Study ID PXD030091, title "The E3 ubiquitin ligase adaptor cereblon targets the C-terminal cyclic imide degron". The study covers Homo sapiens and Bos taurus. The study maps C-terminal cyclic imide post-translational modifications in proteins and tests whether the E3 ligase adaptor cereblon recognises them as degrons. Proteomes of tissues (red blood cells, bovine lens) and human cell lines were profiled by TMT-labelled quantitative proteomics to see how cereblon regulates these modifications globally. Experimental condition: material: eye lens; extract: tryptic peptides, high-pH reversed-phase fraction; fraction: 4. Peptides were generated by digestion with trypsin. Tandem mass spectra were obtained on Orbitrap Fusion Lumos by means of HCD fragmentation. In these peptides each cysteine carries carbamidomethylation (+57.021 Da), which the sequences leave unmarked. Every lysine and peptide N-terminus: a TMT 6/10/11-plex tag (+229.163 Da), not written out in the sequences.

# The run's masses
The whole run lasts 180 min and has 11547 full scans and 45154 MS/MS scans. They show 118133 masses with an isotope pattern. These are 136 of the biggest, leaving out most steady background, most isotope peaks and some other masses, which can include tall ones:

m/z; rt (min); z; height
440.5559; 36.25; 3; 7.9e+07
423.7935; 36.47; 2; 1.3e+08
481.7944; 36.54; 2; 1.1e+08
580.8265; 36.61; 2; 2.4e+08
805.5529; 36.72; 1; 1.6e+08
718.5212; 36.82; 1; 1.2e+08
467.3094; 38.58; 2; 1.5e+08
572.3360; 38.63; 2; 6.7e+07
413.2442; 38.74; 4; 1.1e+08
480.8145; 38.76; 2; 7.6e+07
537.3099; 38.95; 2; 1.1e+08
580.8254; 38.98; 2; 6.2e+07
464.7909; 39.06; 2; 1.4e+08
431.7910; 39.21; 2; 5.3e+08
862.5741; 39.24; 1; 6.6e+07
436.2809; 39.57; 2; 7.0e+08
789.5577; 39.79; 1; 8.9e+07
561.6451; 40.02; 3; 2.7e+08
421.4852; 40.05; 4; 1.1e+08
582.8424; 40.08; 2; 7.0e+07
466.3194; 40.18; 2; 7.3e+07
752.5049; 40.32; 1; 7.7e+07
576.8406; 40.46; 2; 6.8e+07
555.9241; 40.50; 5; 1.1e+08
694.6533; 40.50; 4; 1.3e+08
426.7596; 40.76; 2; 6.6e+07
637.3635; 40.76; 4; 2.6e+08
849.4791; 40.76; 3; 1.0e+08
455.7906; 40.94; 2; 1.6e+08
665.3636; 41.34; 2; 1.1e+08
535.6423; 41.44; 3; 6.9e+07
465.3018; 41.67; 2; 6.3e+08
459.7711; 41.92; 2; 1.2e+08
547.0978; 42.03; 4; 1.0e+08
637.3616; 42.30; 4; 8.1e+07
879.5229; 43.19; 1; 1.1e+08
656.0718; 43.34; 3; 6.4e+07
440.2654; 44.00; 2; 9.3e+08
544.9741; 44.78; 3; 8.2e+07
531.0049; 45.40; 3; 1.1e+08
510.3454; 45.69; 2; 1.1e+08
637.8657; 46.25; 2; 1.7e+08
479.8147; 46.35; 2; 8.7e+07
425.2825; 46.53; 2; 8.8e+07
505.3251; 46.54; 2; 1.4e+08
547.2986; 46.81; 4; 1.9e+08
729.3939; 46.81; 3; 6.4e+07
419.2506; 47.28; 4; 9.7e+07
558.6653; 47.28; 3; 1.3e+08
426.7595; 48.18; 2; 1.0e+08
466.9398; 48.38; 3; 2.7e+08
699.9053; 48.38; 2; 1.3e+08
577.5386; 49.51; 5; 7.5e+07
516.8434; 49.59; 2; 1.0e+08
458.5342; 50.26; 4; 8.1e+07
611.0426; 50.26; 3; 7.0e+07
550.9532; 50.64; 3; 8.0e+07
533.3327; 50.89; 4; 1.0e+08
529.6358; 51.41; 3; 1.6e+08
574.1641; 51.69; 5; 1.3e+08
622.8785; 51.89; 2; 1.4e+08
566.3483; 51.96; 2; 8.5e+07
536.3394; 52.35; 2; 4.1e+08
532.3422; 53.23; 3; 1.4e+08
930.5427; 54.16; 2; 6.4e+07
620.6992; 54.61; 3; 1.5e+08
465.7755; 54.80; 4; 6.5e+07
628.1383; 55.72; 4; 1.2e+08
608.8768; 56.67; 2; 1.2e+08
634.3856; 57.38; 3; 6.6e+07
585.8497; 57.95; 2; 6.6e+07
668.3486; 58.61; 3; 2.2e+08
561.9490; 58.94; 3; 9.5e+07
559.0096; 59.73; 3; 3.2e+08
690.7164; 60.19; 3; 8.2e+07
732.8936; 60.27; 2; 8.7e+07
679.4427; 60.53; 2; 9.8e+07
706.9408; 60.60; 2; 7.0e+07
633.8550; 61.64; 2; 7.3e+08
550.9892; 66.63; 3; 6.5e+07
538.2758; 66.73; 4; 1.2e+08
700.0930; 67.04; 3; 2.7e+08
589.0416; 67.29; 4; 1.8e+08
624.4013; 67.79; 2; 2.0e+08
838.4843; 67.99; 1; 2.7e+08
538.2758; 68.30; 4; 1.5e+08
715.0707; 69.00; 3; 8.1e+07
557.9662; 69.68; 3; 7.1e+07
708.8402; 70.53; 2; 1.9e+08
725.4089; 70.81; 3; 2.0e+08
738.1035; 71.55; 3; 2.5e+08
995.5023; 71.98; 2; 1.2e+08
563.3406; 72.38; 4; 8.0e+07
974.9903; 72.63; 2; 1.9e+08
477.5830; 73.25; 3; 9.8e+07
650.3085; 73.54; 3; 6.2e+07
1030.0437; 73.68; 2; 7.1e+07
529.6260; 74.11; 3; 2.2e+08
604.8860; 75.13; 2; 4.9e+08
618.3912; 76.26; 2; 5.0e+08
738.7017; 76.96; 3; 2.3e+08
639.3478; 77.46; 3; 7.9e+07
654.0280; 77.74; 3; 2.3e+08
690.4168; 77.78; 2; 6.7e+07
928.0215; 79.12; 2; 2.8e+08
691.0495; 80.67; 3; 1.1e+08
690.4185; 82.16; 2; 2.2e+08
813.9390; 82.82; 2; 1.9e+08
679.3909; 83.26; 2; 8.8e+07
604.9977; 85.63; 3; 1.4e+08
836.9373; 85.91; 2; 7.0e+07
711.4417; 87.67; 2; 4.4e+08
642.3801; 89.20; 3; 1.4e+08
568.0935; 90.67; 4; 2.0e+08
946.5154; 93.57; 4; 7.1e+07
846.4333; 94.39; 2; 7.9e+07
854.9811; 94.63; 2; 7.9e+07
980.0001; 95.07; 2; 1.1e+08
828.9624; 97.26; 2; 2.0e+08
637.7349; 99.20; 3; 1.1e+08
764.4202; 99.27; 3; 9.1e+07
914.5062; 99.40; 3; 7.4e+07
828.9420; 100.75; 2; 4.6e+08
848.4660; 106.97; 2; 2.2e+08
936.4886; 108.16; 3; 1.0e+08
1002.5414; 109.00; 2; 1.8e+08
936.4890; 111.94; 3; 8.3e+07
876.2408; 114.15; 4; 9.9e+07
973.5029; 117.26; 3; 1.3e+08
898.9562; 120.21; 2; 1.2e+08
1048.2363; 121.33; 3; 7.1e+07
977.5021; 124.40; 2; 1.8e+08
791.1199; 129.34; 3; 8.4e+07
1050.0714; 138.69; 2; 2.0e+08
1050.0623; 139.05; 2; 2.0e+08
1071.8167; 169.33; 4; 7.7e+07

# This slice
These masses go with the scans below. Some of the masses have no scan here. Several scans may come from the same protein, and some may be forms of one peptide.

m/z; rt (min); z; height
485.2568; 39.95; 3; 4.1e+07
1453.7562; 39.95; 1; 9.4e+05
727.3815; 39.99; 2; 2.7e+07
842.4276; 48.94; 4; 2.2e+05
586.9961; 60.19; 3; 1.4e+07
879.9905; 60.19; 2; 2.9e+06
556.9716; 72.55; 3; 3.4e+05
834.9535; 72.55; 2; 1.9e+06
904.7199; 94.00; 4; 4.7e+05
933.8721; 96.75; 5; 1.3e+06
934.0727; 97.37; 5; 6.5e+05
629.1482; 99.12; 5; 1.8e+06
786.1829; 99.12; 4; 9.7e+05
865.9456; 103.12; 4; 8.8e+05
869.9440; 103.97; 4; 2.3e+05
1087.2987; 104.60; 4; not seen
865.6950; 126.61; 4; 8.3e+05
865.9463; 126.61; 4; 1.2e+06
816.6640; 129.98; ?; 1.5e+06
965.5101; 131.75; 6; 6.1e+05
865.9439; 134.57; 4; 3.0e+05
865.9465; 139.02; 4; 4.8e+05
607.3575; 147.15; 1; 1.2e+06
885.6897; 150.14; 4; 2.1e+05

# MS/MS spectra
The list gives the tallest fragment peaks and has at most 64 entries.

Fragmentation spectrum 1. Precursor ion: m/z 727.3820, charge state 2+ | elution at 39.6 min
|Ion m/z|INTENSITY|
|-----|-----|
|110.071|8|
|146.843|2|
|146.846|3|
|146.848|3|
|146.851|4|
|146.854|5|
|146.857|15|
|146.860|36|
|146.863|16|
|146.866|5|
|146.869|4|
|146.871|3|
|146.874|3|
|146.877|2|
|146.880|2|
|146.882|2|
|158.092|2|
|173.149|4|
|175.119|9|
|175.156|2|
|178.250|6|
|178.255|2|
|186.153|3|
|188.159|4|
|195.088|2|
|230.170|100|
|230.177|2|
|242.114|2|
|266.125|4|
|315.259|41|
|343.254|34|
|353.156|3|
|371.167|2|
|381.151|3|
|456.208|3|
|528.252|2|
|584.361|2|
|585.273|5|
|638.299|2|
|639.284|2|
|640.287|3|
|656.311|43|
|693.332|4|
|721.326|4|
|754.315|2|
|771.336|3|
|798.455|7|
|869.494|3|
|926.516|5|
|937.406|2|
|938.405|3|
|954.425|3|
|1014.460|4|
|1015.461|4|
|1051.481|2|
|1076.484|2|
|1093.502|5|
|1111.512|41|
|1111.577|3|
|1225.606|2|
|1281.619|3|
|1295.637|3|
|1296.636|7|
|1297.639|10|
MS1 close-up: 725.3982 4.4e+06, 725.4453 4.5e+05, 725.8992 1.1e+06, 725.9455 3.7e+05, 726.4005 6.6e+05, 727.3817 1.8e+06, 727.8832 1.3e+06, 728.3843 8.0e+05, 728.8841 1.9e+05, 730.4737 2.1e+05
Proposed peptide: IPSGVDAGHSER (99%)
Source protein: Alpha-crystallin A chain (CRYAA, P02470)
Peak identities: 175.119: y1+, 528.252: y4+, 585.273: y5+, 656.311: y6+, 771.336: y7+, 1014.460: y10+, 1111.512: y11+, 343.254: b1+, 584.361: b4+, 798.455: b6+, 869.494: b7+, 926.516: b8+, 158.092: y1-NH3+, 638.299: y6-H2O+, 639.284: y6-NH3+, 754.315: y7-NH3+, 1093.502: y11-H2O+, 315.259: a1+, 195.088: internal GH, 242.114: internal PSG, 266.125: internal AGH, 353.156: internal AGHS, 381.151: internal DAGH, 456.208: internal PSGVD, 110.071: imm. H, 230.170: cleaved tag, 1015.461: y10+ iso1

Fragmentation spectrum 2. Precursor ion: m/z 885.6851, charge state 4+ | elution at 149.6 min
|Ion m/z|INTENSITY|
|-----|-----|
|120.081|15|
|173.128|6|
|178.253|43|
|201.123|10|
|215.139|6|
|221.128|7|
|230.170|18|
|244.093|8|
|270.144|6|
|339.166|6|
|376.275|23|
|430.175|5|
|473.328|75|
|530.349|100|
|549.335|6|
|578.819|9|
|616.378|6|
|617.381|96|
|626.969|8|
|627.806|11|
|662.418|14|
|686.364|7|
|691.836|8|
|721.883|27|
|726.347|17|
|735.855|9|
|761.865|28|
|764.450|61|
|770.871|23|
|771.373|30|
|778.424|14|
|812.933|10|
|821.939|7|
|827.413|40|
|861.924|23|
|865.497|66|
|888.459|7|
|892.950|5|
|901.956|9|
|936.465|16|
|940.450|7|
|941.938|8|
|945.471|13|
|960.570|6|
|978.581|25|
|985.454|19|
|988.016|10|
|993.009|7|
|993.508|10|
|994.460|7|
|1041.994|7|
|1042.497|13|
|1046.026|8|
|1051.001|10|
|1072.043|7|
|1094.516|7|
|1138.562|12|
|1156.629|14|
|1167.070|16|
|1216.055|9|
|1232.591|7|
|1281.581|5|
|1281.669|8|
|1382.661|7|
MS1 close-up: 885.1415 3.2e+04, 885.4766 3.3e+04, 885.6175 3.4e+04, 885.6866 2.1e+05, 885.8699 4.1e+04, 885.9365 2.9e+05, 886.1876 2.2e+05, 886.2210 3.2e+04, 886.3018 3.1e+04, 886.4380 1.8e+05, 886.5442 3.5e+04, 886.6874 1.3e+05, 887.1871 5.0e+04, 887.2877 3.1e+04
Proposed peptide: YRLPS[Phospho]NVDQSALSCSLSADGMLTFSGPK (90%)
Source protein: Alpha-crystallin A chain (CRYAA, P02470)
Peak identities: 376.275: y1+, 473.328: y2+, 530.349: y3+, 617.381: y4+, 764.450: y5+, 865.497: y6+, 978.581: y7+, 1281.669: y10+, 549.335: b2+, 662.418: b3+, 627.806: b8++, 1382.661: b9+, 691.836: b9++, 770.871: b11++, 827.413: b12++, 994.460: b15++, 1051.001: b16++, 1094.516: b17++, 1216.055: b20++, 1281.581: b21++, 960.570: y7-H2O+, 1156.629: b8-H3PO4+, 578.819: b8-H3PO4++, 686.364: b10-H3PO4++, 726.347: b10-H2O++, 721.883: b11-H3PO4++, 761.865: b11-H2O++, 778.424: b12-H3PO4++, 821.939: b13-H3PO4++, 861.924: b13-H2O++, 901.956: b14-H3PO4++, 941.938: b14-H2O++, 945.471: b15-H3PO4++, 985.454: b15-H2O++, 1041.994: b16-H2O++, 1042.497: b16-NH3++, 1138.562: b19-H3PO4++, 1167.070: b20-H3PO4++, 1232.591: b21-H3PO4++, 173.128: internal LS-CO, 201.123: internal LS, 215.139: internal LT, 244.093: internal DQ, 120.081: imm. F, 230.170: cleaved tag, 771.373: b11++ iso1

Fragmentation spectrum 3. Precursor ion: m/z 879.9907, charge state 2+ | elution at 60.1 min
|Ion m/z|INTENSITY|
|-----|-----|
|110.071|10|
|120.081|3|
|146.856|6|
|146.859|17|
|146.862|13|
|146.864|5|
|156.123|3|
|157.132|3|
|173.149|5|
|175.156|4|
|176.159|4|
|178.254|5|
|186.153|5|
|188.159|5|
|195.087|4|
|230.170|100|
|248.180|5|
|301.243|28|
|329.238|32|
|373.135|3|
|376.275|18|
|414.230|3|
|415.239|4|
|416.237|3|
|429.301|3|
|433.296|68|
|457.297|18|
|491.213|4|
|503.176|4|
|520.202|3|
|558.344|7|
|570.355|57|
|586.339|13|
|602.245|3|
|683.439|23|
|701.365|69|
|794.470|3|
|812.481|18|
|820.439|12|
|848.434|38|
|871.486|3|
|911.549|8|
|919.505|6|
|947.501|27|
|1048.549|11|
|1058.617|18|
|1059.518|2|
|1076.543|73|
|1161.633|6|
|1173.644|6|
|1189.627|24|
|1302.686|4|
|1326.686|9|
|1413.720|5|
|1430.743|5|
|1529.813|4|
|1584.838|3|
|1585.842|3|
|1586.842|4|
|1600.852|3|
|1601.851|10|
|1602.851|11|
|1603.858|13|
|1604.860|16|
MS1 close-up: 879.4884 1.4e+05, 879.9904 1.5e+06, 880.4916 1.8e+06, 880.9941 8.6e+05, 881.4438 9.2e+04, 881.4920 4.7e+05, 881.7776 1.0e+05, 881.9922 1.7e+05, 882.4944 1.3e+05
Proposed peptide: VQEDFVEIHGK (99%)
Source protein: Alpha-crystallin A chain (CRYAA, P02470)
Peak identities: 376.275: y1+, 433.296: y2+, 570.355: y3+, 683.439: y4+, 812.481: y5+, 911.549: y6+, 1058.617: y7+, 1173.644: y8+, 1302.686: y9+, 1430.743: y10+, 329.238: b1+, 457.297: b2+, 586.339: b3+, 701.365: b4+, 848.434: b5+, 947.501: b6+, 1076.543: b7+, 1189.627: b8+, 1326.686: b9+, 794.470: y5-H2O+, 1413.720: y10-NH3+, 1059.518: b7-NH3+, 301.243: a1+, 429.301: a2+, 558.344: a3+, 820.439: a5+, 919.505: a6+, 1048.549: a7+, 1161.633: a8+, 871.486: precursor-NH3++, 195.087: internal HG, 373.135: internal QED, 491.213: internal EDFV, 520.202: internal QEDF, 110.071: imm. H, 120.081: imm. F, 230.170: cleaved tag

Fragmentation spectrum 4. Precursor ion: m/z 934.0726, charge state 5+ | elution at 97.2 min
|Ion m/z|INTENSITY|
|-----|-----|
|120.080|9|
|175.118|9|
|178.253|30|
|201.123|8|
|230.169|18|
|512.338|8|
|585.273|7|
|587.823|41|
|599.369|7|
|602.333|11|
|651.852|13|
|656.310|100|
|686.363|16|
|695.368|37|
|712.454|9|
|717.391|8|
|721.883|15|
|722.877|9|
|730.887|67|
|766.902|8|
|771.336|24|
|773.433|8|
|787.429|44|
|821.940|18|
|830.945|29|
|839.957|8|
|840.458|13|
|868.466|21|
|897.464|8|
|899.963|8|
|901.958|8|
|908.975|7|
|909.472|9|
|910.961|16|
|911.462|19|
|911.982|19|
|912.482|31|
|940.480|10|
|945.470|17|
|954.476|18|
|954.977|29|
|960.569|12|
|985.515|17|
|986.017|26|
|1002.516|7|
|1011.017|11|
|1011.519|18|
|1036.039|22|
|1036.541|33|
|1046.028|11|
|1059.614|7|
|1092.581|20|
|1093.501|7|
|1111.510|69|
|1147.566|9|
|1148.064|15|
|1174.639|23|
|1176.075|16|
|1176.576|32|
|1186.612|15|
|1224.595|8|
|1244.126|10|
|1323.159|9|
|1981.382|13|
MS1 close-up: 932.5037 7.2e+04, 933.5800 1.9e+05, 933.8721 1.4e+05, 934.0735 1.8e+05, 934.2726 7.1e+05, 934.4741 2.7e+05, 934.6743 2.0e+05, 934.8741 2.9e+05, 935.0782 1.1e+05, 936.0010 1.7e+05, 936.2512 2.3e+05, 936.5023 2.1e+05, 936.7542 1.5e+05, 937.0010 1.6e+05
Proposed peptide: YRLPSNVDQSALSCSLSADGMLTFSGPKIPSGVDAGHSER at M+1 (90%)
Source protein: Alpha-crystallin A chain (CRYAA, P02470)
Peak identities: 175.118: y1+, 585.273: y5+, 656.310: y6+, 771.336: y7+, 1111.510: y11+, 1224.595: y12+, 839.957: y14++, 868.466: y15++, 911.982: y16++, 985.515: y17++, 1036.039: y18++, 1092.581: y19++, 1186.612: y21++, 1244.126: y22++, 1323.159: y24++, 1059.614: b7+, 1174.639: b8+, 587.823: b8++, 651.852: b9++, 695.368: b10++, 730.887: b11++, 787.429: b12++, 830.945: b13++, 910.961: b14++, 954.476: b15++, 1011.017: b16++, 1147.566: b19++, 1176.075: b20++, 1093.501: y11-H2O+, 686.363: b10-H2O++, 721.883: b11-H2O++, 821.940: b13-H2O++, 901.958: b14-H2O++, 945.470: b15-H2O++, 1046.028: b17-NH3++, 201.123: internal LS, 512.338: internal GPK, 599.369: internal SGPK, 120.080: imm. F, 230.169: cleaved tag, 840.458: y14++ iso1, 911.462: b14++ iso1, 912.482: y16++ iso1, 954.977: b15++ iso1, 986.017: y17++ iso1, 1011.519: b16++ iso1, 1036.541: y18++ iso1, 1148.064: b19++ iso1, 1176.576: b20++ iso1

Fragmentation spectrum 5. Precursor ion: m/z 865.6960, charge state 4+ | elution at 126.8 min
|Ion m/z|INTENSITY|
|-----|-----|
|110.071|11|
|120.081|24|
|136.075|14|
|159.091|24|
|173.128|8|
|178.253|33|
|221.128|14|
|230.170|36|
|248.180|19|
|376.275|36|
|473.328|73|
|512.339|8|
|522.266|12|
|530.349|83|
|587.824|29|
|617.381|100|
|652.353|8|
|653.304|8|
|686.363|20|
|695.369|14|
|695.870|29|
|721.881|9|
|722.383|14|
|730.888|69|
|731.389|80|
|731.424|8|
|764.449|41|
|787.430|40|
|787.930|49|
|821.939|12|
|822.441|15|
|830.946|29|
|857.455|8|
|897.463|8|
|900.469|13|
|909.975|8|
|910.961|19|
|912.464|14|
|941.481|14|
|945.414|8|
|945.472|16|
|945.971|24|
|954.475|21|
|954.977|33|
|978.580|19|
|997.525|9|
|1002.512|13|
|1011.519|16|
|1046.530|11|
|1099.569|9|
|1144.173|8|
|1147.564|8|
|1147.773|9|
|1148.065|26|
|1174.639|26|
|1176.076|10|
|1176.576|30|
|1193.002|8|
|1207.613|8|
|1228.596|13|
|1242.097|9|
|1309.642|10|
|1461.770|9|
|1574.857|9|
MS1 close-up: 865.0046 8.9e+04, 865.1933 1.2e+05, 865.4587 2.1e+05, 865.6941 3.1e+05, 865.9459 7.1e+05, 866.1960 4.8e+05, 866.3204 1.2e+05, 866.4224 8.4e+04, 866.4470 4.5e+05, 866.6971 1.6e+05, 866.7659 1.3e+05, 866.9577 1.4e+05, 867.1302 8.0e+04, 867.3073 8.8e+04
Relative to scan 2, the neutral mass is about 79.96 Da lighter. The peaks in common include scan 2's y1+, y2+, y3+, y4+, y5+ and y7+. Moved by the same mass, divided by the ion's charge: that scan's b8++ to 587.824, b11++ to 730.888, b12++ to 787.430, b15++ to 954.475, b20++ to 1176.076.
Proposed peptide: YRLPSNVDQSALSCSLSADGMLTFSGPK (99%)
Source protein: Alpha-crystallin A chain (CRYAA, P02470)
Peak identities: 376.275: y1+, 473.328: y2+, 530.349: y3+, 617.381: y4+, 764.449: y5+, 978.580: y7+, 1174.639: b8+, 587.824: b8++, 695.369: b10++, 730.888: b11++, 787.430: b12++, 830.946: b13++, 910.961: b14++, 954.475: b15++, 1147.564: b19++, 1176.076: b20++, 512.339: y3-H2O+, 1242.097: y22-NH3++, 686.363: b10-H2O++, 721.881: b11-H2O++, 821.939: b13-H2O++, 945.472: b15-H2O++, 945.971: b15-NH3++, 1002.512: b16-NH3++, 120.081: imm. F, 136.075: imm. Y, 230.170: cleaved tag, 722.383: b11-H2O++ iso1, 731.389: b11++ iso1, 787.930: b12++ iso1, 822.441: b13-H2O++ iso1, 954.977: b15++ iso1

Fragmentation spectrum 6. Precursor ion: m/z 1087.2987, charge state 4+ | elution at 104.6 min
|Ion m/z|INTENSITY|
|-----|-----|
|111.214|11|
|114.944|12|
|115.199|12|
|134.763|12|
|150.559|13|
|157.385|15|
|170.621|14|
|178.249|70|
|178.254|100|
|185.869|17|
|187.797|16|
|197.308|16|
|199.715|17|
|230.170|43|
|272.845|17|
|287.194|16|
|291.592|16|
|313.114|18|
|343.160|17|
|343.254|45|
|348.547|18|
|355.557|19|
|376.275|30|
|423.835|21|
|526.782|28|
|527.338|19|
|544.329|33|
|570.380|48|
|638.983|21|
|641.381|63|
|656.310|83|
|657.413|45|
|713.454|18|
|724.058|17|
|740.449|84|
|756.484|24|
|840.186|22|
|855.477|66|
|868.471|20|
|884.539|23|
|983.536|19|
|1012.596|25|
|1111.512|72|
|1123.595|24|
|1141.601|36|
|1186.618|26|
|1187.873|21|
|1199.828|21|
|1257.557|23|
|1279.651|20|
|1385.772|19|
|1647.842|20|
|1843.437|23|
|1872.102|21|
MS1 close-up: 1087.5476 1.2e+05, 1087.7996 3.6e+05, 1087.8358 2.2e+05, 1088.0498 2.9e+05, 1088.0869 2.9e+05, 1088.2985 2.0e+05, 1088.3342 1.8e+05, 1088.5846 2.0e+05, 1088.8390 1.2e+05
Against scan 1, this peptide measures about 2892.42 Da heavier. The peaks in common include scan 1's b1+, y6+ and y11+.
Proposed peptide: LPSNVDQSALSCSLSADGMLTFSGPKIPSGVDAGHSER (90%)
Source protein: Alpha-crystallin A chain (CRYAA, P02470)
Peak identities: 656.310: y6+, 1111.512: y11+, 868.471: y15++, 1186.618: y21++, 1279.651: y23++, 343.254: b1+, 527.338: b3+, 641.381: b4+, 740.449: b5+, 855.477: b6+, 983.536: b7+, 1141.601: b9+, 1123.595: b9-H2O+, 343.160: internal VDQ, 230.170: cleaved tag

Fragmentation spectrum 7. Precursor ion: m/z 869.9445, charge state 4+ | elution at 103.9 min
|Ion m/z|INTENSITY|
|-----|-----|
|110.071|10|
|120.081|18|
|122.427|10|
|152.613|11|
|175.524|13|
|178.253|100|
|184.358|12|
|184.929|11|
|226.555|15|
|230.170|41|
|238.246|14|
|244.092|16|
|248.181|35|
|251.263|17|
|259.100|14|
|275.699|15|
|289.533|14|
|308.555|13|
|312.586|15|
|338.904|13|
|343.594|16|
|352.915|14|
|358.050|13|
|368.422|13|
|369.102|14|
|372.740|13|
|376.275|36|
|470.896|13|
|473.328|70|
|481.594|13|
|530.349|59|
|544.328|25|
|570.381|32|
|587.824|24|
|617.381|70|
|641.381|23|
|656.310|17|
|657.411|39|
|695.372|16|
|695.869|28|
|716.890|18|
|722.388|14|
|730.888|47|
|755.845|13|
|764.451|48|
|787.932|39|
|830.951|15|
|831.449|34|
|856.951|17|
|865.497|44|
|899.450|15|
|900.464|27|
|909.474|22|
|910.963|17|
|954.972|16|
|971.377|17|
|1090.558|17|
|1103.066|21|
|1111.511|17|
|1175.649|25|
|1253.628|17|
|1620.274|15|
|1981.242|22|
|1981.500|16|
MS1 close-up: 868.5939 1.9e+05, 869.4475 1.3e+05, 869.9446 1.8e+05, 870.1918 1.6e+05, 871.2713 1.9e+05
Proposed peptide: YRLPSNVDQSALSCSLSADGM[Oxidation]LTFSGPK at M+1 (35%); else another sequence or form (65%)
Source protein: Alpha-crystallin A chain (CRYAA, P02470), if the peptide is right
Peak identities: 376.275: y1+, 473.328: y2+, 530.349: y3+, 617.381: y4+, 764.451: y5+, 865.497: y6+, 587.824: b8++, 695.372: b10++, 730.888: b11++, 830.951: b13++, 910.963: b14++, 244.092: internal ADG, 120.081: imm. F, 230.170: cleaved tag, 695.869: b10++ iso1, 831.449: b13++ iso1

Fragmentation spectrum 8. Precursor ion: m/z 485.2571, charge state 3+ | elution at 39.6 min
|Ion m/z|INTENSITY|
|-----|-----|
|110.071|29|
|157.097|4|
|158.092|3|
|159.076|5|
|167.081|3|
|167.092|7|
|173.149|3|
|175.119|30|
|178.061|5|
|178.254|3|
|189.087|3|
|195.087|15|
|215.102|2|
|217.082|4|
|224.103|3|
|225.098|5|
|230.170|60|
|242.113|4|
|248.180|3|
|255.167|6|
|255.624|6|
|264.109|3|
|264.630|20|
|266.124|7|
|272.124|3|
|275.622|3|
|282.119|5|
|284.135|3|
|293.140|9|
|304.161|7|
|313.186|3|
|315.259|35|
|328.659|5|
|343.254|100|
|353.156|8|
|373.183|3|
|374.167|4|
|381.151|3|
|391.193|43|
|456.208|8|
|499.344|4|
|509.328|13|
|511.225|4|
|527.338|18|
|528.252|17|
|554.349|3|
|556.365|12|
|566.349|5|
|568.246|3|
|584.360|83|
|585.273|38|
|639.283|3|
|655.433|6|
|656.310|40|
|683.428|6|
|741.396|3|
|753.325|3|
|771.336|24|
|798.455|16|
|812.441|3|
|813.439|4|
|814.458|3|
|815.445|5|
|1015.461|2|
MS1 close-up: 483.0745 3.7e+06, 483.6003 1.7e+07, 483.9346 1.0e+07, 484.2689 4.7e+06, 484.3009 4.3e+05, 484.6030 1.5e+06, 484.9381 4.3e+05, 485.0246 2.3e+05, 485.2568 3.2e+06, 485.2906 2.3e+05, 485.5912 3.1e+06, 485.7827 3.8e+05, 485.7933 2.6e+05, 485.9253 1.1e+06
Same neutral mass as scan 1, at another charge and at about the same time. Shared peaks include that scan's b1+, b4+, b6+, y1+, y4+, y5+, y6+ and y7+.
Proposed peptide: IPSGVDAGHSER (99%)
Source protein: Alpha-crystallin A chain (CRYAA, P02470)
Peak identities: 175.119: y1+, 304.161: y2+, 391.193: y3+, 528.252: y4+, 264.630: y4++, 585.273: y5+, 293.140: y5++, 656.310: y6+, 328.659: y6++, 771.336: y7+, 343.254: b1+, 527.338: b3+, 584.360: b4+, 683.428: b5+, 798.455: b6+, 158.092: y1-NH3+, 373.183: y3-H2O+, 374.167: y3-NH3+, 511.225: y4-NH3+, 255.624: y4-H2O++, 568.246: y5-NH3+, 284.135: y5-H2O++, 639.283: y6-NH3+, 753.325: y7-H2O+, 509.328: b3-H2O+, 566.349: b4-H2O+, 315.259: a1+, 499.344: a3+, 556.365: a4+, 655.433: a5+, 157.097: internal GV, 167.092: internal GH-CO, 189.087: internal SE-CO, 195.087: internal GH, 215.102: internal VD, 217.082: internal SE, 224.103: internal PSG-H2O, 225.098: internal HS, 242.113: internal PSG, 264.109: internal GHS-H2O, 266.124: internal AGH, 272.124: internal GVD, 282.119: internal GHS, 353.156: internal AGHS, 381.151: internal DAGH, 456.208: internal PSGVD, 110.071: imm. H, 230.170: cleaved tag

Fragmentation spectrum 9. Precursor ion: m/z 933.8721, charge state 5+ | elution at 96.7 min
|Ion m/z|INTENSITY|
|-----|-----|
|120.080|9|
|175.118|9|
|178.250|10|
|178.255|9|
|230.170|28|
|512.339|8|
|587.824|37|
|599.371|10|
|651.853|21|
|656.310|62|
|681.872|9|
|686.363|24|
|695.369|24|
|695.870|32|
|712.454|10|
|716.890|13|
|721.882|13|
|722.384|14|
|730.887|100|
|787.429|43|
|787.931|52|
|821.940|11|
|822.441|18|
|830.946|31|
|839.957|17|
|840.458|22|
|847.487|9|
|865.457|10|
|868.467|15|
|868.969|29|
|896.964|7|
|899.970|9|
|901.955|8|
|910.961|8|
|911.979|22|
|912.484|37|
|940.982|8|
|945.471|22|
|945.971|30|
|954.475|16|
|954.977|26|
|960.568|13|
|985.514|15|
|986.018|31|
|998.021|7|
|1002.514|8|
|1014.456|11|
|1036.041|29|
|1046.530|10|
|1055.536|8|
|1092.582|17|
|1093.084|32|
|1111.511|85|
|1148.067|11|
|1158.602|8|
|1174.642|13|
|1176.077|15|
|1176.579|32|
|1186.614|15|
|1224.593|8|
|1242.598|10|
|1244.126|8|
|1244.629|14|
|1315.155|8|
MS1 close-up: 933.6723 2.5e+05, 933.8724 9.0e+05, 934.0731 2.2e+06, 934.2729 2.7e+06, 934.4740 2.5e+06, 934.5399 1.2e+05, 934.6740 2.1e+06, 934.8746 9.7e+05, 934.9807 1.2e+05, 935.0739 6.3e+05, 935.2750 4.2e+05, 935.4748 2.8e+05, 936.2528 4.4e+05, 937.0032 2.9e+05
Against scan 6, the neutral mass is about 319.16 Da heavier. Shared peaks include that scan's y6+, y11+, y15++ and y21++. Moved by the same mass: scan 6's b6+ to 1174.642 (b8+ here).
Proposed peptide: YRLPSNVDQSALSCSLSADGMLTFSGPKIPSGVDAGHSER (99%)
Source protein: Alpha-crystallin A chain (CRYAA, P02470)
Peak identities: 175.118: y1+, 656.310: y6+, 1014.456: y10+, 1111.511: y11+, 1224.593: y12+, 839.957: y14++, 868.467: y15++, 911.979: y16++, 985.514: y17++, 1036.041: y18++, 1092.582: y19++, 1186.614: y21++, 1244.126: y22++, 1174.642: b8+, 587.824: b8++, 651.853: b9++, 695.369: b10++, 730.887: b11++, 787.429: b12++, 830.946: b13++, 910.961: b14++, 954.475: b15++, 1176.077: b20++, 686.363: b10-H2O++, 721.882: b11-H2O++, 821.940: b13-H2O++, 901.955: b14-H2O++, 945.471: b15-H2O++, 945.971: b15-NH3++, 512.339: internal GPK, 599.371: internal SGPK, 120.080: imm. F, 230.170: cleaved tag, 695.870: b10++ iso1, 722.384: b11-H2O++ iso1, 787.931: b12++ iso1, 822.441: b13-H2O++ iso1, 840.458: y14++ iso1, 868.969: y15++ iso1, 912.484: y16++ iso1, 954.977: b15++ iso1, 986.018: y17++ iso1, 1093.084: y19++ iso1, 1176.579: b20++ iso1, 1244.629: y22++ iso1

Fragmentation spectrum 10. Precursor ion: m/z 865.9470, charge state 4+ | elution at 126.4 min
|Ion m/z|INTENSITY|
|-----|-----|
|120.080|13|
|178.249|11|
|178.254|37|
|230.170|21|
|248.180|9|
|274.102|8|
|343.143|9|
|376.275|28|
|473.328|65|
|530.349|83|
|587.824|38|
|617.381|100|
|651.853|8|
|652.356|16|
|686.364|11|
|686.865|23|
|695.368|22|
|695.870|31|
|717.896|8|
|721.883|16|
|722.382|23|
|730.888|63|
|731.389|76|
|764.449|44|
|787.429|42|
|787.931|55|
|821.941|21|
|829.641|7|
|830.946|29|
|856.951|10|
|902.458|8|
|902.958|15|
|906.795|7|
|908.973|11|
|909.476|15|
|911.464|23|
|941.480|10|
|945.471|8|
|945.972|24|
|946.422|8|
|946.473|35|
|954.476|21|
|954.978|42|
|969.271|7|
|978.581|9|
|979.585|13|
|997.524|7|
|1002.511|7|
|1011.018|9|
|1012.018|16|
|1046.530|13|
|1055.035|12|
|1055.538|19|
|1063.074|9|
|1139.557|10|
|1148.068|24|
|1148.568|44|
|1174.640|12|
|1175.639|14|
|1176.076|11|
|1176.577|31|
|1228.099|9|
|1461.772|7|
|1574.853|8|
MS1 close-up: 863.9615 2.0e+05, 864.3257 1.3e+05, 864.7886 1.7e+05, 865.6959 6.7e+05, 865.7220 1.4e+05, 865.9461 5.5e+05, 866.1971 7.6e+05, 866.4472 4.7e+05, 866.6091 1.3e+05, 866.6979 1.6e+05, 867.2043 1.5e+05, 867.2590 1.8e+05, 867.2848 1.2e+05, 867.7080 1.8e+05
Relative to scan 5, the neutral mass is about 1.00 Da heavier. Shared peaks include scan 5's b8+, b8++, y1+, y2+, y3+, y4+, y5+ and y7+. Moved by the same mass, divided by the ion's charge: scan 5's b10++ to 695.870, b11++ to 731.389, b12++ to 787.931, b14++ to 911.464, b15++ to 954.978.
Proposed peptide: YRLPSNVDQ[Deamidated]SALSCSLSADGMLTFSGPK (65%); else YRLPSN[Deamidated]VDQSALSCSLSADGMLTFSGPK (15%); else another sequence or form (20%)
Source protein: Alpha-crystallin A chain (CRYAA, P02470)
Peak identities (best match): 376.275: y1+, 473.328: y2+, 530.349: y3+, 617.381: y4+, 764.449: y5+, 978.581: y7+, 1174.640: b8+, 587.824: b8++, 652.356: b9++, 695.870: b10++, 1461.772: b11+, 731.389: b11++, 1574.853: b12+, 787.931: b12++, 911.464: b14++, 954.978: b15++, 1055.035: b17++, 1148.068: b19++, 1176.577: b20++, 686.865: b10-H2O++, 722.382: b11-H2O++, 902.458: b14-H2O++, 902.958: b14-NH3++, 945.972: b15-H2O++, 946.473: b15-NH3++, 1002.511: b16-H2O++, 1046.530: b17-NH3++, 1139.557: b19-NH3++, 274.102: internal SAD, 120.080: imm. F, 230.170: cleaved tag, 1055.538: b17++ iso1, 1148.568: b19++ iso1, 1175.639: b8+ iso1

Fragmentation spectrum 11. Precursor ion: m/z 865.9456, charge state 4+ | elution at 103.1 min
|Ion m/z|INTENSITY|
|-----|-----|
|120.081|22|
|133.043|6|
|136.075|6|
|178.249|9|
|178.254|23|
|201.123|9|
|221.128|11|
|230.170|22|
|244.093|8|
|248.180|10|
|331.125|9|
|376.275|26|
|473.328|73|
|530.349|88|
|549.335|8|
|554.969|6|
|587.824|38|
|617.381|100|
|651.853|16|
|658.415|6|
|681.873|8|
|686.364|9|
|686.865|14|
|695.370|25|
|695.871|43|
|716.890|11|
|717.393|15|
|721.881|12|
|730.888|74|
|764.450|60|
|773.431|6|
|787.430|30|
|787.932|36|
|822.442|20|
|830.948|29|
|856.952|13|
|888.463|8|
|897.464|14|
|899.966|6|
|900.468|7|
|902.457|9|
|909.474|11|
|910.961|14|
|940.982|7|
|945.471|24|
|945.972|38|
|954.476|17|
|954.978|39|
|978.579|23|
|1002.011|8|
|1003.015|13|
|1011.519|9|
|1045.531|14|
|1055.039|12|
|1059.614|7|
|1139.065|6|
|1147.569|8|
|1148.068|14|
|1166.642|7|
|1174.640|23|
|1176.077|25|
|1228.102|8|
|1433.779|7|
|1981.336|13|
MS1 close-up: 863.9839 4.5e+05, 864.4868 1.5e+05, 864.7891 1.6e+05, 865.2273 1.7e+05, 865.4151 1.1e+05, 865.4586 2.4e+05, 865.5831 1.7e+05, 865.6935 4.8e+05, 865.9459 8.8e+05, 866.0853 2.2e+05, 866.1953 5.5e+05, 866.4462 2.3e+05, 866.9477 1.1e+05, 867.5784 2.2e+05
Proposed peptide: YRLPSNVDQSALSCSLSADGMLTFSGPK at M+1 (90%)
Source protein: Alpha-crystallin A chain (CRYAA, P02470)
Peak identities: 376.275: y1+, 473.328: y2+, 530.349: y3+, 617.381: y4+, 764.450: y5+, 978.579: y7+, 1166.642: y9+, 549.335: b2+, 1059.614: b7+, 1174.640: b8+, 587.824: b8++, 651.853: b9++, 695.370: b10++, 730.888: b11++, 787.430: b12++, 830.948: b13++, 910.961: b14++, 954.476: b15++, 1147.569: b19++, 1176.077: b20++, 686.364: b10-H2O++, 721.881: b11-H2O++, 945.471: b15-H2O++, 945.972: b15-NH3++, 1002.011: b16-H2O++, 1045.531: b17-H2O++, 201.123: internal LS, 244.093: internal DQ, 331.125: internal DQS, 120.081: imm. F, 133.043: imm. C(cam), 136.075: imm. Y, 230.170: cleaved tag, 686.865: b10-H2O++ iso1, 695.871: b10++ iso1, 787.932: b12++ iso1, 954.978: b15++ iso1, 1148.068: b19++ iso1

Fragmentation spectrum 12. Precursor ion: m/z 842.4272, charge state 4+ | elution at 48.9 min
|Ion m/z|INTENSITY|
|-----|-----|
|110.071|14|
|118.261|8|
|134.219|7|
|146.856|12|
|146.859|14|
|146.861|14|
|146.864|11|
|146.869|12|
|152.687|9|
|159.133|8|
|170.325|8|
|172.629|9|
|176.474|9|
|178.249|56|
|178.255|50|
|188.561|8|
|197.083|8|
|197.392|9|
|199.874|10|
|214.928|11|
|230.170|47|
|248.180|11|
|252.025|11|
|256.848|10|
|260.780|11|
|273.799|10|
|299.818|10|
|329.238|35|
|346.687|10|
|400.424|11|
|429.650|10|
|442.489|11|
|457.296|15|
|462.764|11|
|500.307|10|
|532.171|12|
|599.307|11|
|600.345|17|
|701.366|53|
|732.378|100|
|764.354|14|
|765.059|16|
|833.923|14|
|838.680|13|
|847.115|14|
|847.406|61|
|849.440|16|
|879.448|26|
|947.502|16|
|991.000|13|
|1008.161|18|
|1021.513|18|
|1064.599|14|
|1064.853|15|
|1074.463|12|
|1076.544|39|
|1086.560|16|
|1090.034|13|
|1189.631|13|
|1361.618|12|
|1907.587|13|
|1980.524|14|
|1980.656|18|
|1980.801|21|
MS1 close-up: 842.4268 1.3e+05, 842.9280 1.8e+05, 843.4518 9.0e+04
Relative to scan 3, this peptide measures about 1607.71 Da heavier. Shared peaks include that scan's b1+, b2+, b4+, b6+, b7+ and b8+.
Proposed peptide: VQEDFVEIHGKHNERQDDHGYISR (90%)
Source protein: Alpha-crystallin A chain (CRYAA, P02470)
Peak identities: 732.378: y6+, 847.406: y7+, 329.238: b1+, 457.296: b2+, 701.366: b4+, 947.502: b6+, 1076.544: b7+, 1189.631: b8+, 110.071: imm. H, 230.170: cleaved tag

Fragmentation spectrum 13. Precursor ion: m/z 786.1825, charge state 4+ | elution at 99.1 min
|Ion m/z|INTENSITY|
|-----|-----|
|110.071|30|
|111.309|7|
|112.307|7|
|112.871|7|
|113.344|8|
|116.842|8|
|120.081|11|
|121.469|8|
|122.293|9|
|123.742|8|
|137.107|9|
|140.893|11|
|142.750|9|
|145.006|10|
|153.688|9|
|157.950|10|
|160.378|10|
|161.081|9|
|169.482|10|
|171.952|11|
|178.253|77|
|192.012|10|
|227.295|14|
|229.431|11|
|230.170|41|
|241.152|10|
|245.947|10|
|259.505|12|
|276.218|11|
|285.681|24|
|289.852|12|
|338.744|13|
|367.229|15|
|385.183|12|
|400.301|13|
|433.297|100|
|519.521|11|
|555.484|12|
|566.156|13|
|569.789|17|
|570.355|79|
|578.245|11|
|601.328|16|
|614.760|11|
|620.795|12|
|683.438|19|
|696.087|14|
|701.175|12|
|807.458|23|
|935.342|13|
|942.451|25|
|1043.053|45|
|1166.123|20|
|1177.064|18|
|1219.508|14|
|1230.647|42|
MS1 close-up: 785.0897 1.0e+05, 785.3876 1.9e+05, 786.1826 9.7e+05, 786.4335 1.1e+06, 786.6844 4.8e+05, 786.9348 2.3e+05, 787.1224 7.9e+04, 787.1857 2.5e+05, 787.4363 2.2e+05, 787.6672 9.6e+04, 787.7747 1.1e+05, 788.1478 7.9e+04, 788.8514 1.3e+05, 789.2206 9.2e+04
Against scan 3, this peptide measures about 1382.73 Da heavier. The peaks in common include scan 3's y2+, y3+ and y4+.
Proposed peptide: HFSPEDLTVKVQEDFVEIHGK (90%)
Source protein: Alpha-crystallin A chain (CRYAA, P02470)
Peak identities: 433.297: y2+, 570.355: y3+, 285.681: y3++, 683.438: y4+, 367.229: b1+, 601.328: b3+, 942.451: b6+, 569.789: b8-H2O++, 110.071: imm. H, 120.081: imm. F, 230.170: cleaved tag

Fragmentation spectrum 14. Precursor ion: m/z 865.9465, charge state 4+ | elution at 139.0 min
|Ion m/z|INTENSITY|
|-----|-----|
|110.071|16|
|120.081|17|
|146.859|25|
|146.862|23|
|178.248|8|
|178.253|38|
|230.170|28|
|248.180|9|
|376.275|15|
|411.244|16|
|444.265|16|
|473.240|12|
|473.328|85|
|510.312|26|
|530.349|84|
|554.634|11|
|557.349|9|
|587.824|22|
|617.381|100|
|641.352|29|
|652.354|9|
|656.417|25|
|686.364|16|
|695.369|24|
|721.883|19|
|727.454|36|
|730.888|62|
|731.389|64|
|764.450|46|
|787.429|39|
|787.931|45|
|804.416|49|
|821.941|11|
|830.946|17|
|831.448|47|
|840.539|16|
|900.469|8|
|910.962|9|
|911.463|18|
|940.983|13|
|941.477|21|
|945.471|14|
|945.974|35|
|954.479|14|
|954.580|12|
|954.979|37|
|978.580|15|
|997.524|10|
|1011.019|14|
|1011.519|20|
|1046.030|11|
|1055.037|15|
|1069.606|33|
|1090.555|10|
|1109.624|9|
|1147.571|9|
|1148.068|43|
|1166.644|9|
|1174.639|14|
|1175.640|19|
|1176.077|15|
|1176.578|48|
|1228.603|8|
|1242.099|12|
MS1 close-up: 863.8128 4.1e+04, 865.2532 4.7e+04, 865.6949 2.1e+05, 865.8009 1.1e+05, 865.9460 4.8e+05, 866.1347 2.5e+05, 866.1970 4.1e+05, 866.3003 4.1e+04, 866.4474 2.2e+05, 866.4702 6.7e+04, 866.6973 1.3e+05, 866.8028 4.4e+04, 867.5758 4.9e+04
Relative to scan 5, this peptide measures about 1.00 Da heavier. Shared peaks include that scan's b8+, b8++, y1+, y2+, y3+, y4+, y5+ and y7+. Shifted by that mass, divided by the ion's charge: that scan's b11++ to 731.389, b12++ to 787.931, b13++ to 831.448, b14++ to 911.463, b15++ to 954.979.
Proposed peptide: YRLPSNVDQ[Deamidated]SALSCSLSADGMLTFSGPK (65%); else YRLPSN[Deamidated]VDQSALSCSLSADGMLTFSGPK (15%); else another sequence or form (20%)
Source protein: Alpha-crystallin A chain (CRYAA, P02470), if the peptide is right
Peak identities (best match): 376.275: y1+, 473.328: y2+, 530.349: y3+, 617.381: y4+, 764.450: y5+, 978.580: y7+, 1109.624: y8+, 1166.644: y9+, 641.352: y10++, 900.469: y15++, 1174.639: b8+, 587.824: b8++, 652.354: b9++, 731.389: b11++, 787.931: b12++, 831.448: b13++, 911.463: b14++, 954.979: b15++, 1011.519: b16++, 1055.037: b17++, 1090.555: b18++, 1148.068: b19++, 1176.578: b20++, 1242.099: b21++, 945.974: b15-H2O++, 1046.030: b17-H2O++, 120.081: imm. F, 230.170: cleaved tag, 1175.640: b8+ iso1

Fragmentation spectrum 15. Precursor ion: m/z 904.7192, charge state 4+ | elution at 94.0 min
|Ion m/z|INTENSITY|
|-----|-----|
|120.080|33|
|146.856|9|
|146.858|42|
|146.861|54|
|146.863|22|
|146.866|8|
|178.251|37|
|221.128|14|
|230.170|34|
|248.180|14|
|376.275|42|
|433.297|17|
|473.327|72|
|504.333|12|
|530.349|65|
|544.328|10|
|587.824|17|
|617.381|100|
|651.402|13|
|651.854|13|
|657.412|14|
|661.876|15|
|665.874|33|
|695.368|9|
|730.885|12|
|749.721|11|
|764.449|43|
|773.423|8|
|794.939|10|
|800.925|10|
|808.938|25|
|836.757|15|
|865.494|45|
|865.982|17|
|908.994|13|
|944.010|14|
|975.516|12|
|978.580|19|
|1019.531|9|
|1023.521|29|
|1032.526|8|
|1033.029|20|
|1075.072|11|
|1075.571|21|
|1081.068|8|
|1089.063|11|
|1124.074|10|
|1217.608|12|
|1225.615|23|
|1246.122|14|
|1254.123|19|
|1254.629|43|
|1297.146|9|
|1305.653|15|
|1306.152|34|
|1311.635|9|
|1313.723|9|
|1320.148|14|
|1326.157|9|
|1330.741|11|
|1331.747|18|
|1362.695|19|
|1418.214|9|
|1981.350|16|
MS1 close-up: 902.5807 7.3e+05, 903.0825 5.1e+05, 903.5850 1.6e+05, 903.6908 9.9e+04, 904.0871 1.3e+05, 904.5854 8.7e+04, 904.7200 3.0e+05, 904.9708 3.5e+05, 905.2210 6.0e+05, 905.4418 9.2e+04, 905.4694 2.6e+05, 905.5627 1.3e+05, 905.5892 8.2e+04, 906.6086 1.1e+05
Relative to scan 5, this peptide measures about 156.09 Da heavier. The peaks in common include that scan's y1+, y2+, y3+, y4+, y5+ and y7+. Shifted by that mass, divided by the ion's charge: that scan's b8+ to 1330.741 (b9+ here), b8++ to 665.874 (b9++ here), b10++ to 773.423 (b11++ here), b11++ to 808.938 (b12++ here), b13++ to 908.994 (b14++ here).
Proposed peptide: RYRLPSNVDQSALSCSLSADGMLTFSGPK (99%)
Source protein: Alpha-crystallin A chain (CRYAA, P02470)
Peak identities: 376.275: y1+, 473.327: y2+, 530.349: y3+, 617.381: y4+, 764.449: y5+, 865.494: y6+, 978.580: y7+, 1330.741: b9+, 665.874: b9++, 773.423: b11++, 808.938: b12++, 908.994: b14++, 1032.526: b16++, 1089.063: b17++, 1225.615: b20++, 1254.123: b21++, 1313.723: b9-NH3+, 1023.521: b16-H2O++, 1124.074: b18-NH3++, 120.080: imm. F, 230.170: cleaved tag, 1254.629: b21++ iso1

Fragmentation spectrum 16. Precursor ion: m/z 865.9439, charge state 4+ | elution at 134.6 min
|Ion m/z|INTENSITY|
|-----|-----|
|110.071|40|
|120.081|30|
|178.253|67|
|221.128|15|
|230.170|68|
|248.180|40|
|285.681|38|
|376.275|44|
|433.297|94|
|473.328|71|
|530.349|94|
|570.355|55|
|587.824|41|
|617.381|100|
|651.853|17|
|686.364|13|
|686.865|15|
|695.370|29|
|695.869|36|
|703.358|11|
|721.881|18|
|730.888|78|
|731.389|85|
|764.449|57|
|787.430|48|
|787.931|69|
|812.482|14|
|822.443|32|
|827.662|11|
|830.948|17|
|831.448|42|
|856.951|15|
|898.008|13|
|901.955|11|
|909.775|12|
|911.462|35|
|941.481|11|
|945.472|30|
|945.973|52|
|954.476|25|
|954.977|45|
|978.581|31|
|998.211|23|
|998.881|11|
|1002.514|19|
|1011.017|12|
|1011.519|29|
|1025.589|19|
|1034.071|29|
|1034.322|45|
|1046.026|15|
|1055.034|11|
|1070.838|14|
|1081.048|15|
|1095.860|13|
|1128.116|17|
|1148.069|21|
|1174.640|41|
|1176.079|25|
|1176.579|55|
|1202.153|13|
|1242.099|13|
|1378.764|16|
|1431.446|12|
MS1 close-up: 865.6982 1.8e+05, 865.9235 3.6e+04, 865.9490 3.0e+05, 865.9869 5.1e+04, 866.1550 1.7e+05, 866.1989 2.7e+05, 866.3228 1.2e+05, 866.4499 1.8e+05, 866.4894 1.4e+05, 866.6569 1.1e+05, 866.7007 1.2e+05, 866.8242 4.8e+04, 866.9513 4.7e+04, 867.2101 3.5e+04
Relative to scan 5, the neutral mass is about 0.99 Da heavier. Shared peaks include scan 5's b8+, b8++, y1+, y2+, y3+, y4+, y5+ and y7+. Moved by the same mass, divided by the ion's charge: that scan's b10++ to 695.869, b11++ to 731.389, b12++ to 787.931, b13++ to 831.448, b14++ to 911.462.
Proposed peptide: YRLPSNVDQ[Deamidated]SALSCSLSADGMLTFSGPK (60%); else another sequence or form (40%)
Source protein: Alpha-crystallin A chain (CRYAA, P02470), if the peptide is right
Peak identities: 376.275: y1+, 473.328: y2+, 530.349: y3+, 617.381: y4+, 764.449: y5+, 978.581: y7+, 1174.640: b8+, 587.824: b8++, 695.869: b10++, 731.389: b11++, 787.931: b12++, 831.448: b13++, 911.462: b14++, 954.977: b15++, 1011.519: b16++, 1055.034: b17++, 1148.069: b19++, 1176.579: b20++, 1242.099: b21++, 686.865: b10-H2O++, 822.443: b13-H2O++, 945.973: b15-H2O++, 1002.514: b16-H2O++, 1046.026: b17-H2O++, 120.081: imm. F, 230.170: cleaved tag

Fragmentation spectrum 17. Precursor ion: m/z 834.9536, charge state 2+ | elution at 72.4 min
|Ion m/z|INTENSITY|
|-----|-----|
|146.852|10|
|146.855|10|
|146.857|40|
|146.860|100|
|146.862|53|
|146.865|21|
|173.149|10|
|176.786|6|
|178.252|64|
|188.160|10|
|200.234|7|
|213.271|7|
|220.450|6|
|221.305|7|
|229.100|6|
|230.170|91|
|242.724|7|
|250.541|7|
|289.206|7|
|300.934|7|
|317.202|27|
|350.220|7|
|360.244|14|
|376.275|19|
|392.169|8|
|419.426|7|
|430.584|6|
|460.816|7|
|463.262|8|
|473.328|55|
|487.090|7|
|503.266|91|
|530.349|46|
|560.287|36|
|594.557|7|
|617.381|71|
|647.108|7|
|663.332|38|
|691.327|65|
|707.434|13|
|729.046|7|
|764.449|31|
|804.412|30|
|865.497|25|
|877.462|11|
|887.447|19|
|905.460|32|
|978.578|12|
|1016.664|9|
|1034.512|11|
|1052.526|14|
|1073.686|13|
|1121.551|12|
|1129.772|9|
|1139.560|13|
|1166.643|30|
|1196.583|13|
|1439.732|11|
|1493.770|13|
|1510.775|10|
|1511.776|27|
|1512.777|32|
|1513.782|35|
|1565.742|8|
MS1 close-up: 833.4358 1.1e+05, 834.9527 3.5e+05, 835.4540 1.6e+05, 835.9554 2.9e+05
Compared with scan 5, this peptide measures about 1790.86 Da lighter. The peaks in common include that scan's y1+, y2+, y3+, y4+, y5+ and y7+.
Proposed peptide: SADGMLTFSGPK (99%)
Source protein: Alpha-crystallin A chain (CRYAA, P02470)
Peak identities: 376.275: y1+, 473.328: y2+, 530.349: y3+, 617.381: y4+, 764.449: y5+, 865.497: y6+, 978.578: y7+, 1166.643: y9+, 317.202: b1+, 503.266: b3+, 560.287: b4+, 691.327: b5+, 804.412: b6+, 905.460: b7+, 1052.526: b8+, 1139.560: b9+, 1196.583: b10+, 887.447: b7-H2O+, 1034.512: b8-H2O+, 1121.551: b9-H2O+, 289.206: a1+, 360.244: a2+, 663.332: a5+, 877.462: a7+, 230.170: cleaved tag

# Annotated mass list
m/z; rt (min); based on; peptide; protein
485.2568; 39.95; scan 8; IPSGVDAGHSER; CRYAA
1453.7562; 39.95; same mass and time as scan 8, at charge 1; IPSGVDAGHSER; CRYAA
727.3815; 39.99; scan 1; IPSGVDAGHSER; CRYAA
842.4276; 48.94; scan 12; VQEDFVEIHGKHNERQDDHGYISR; CRYAA
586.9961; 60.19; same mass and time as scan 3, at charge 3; VQEDFVEIHGK; CRYAA
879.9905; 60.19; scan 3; VQEDFVEIHGK; CRYAA
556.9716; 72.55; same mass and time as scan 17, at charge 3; SADGMLTFSGPK; CRYAA
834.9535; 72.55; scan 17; SADGMLTFSGPK; CRYAA
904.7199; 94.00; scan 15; RYRLPSNVDQSALSCSLSADGMLTFSGPK; CRYAA
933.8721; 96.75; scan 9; YRLPSNVDQSALSCSLSADGMLTFSGPKIPSGVDAGHSER; CRYAA
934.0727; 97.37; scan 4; YRLPSNVDQSALSCSLSADGMLTFSGPKIPSGVDAGHSER at M+1; CRYAA
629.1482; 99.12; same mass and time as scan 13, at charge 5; HFSPEDLTVKVQEDFVEIHGK; CRYAA
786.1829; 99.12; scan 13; HFSPEDLTVKVQEDFVEIHGK; CRYAA
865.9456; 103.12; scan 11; YRLPSNVDQSALSCSLSADGMLTFSGPK at M+1; CRYAA
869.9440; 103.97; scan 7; YRLPSNVDQSALSCSLSADGM[Oxidation]LTFSGPK at M+1 (only a guess); CRYAA, if the peptide is right
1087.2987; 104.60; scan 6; LPSNVDQSALSCSLSADGMLTFSGPKIPSGVDAGHSER; CRYAA
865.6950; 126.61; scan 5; YRLPSNVDQSALSCSLSADGMLTFSGPK; CRYAA
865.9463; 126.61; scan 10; YRLPSNVDQ[Deamidated]SALSCSLSADGMLTFSGPK (site uncertain); CRYAA
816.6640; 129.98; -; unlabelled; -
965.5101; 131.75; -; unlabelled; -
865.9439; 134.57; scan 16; YRLPSNVDQ[Deamidated]SALSCSLSADGMLTFSGPK (uncertain); CRYAA, if the peptide is right
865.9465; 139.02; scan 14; YRLPSNVDQ[Deamidated]SALSCSLSADGMLTFSGPK (uncertain); CRYAA, if the peptide is right
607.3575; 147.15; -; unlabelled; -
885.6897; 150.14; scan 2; YRLPS[Phospho]NVDQSALSCSLSADGMLTFSGPK; CRYAA

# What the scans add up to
- Scans 1, 2, 3, 4, 5, 6, 8, 9, 10, 11, 12, 13, 15 and 17: 9 peptides of Alpha-crystallin A chain (CRYAA, P02470). These scans cover residues 79-112 and 117-157 of its 173 residues. Scans 7, 14 and 16 may belong here too.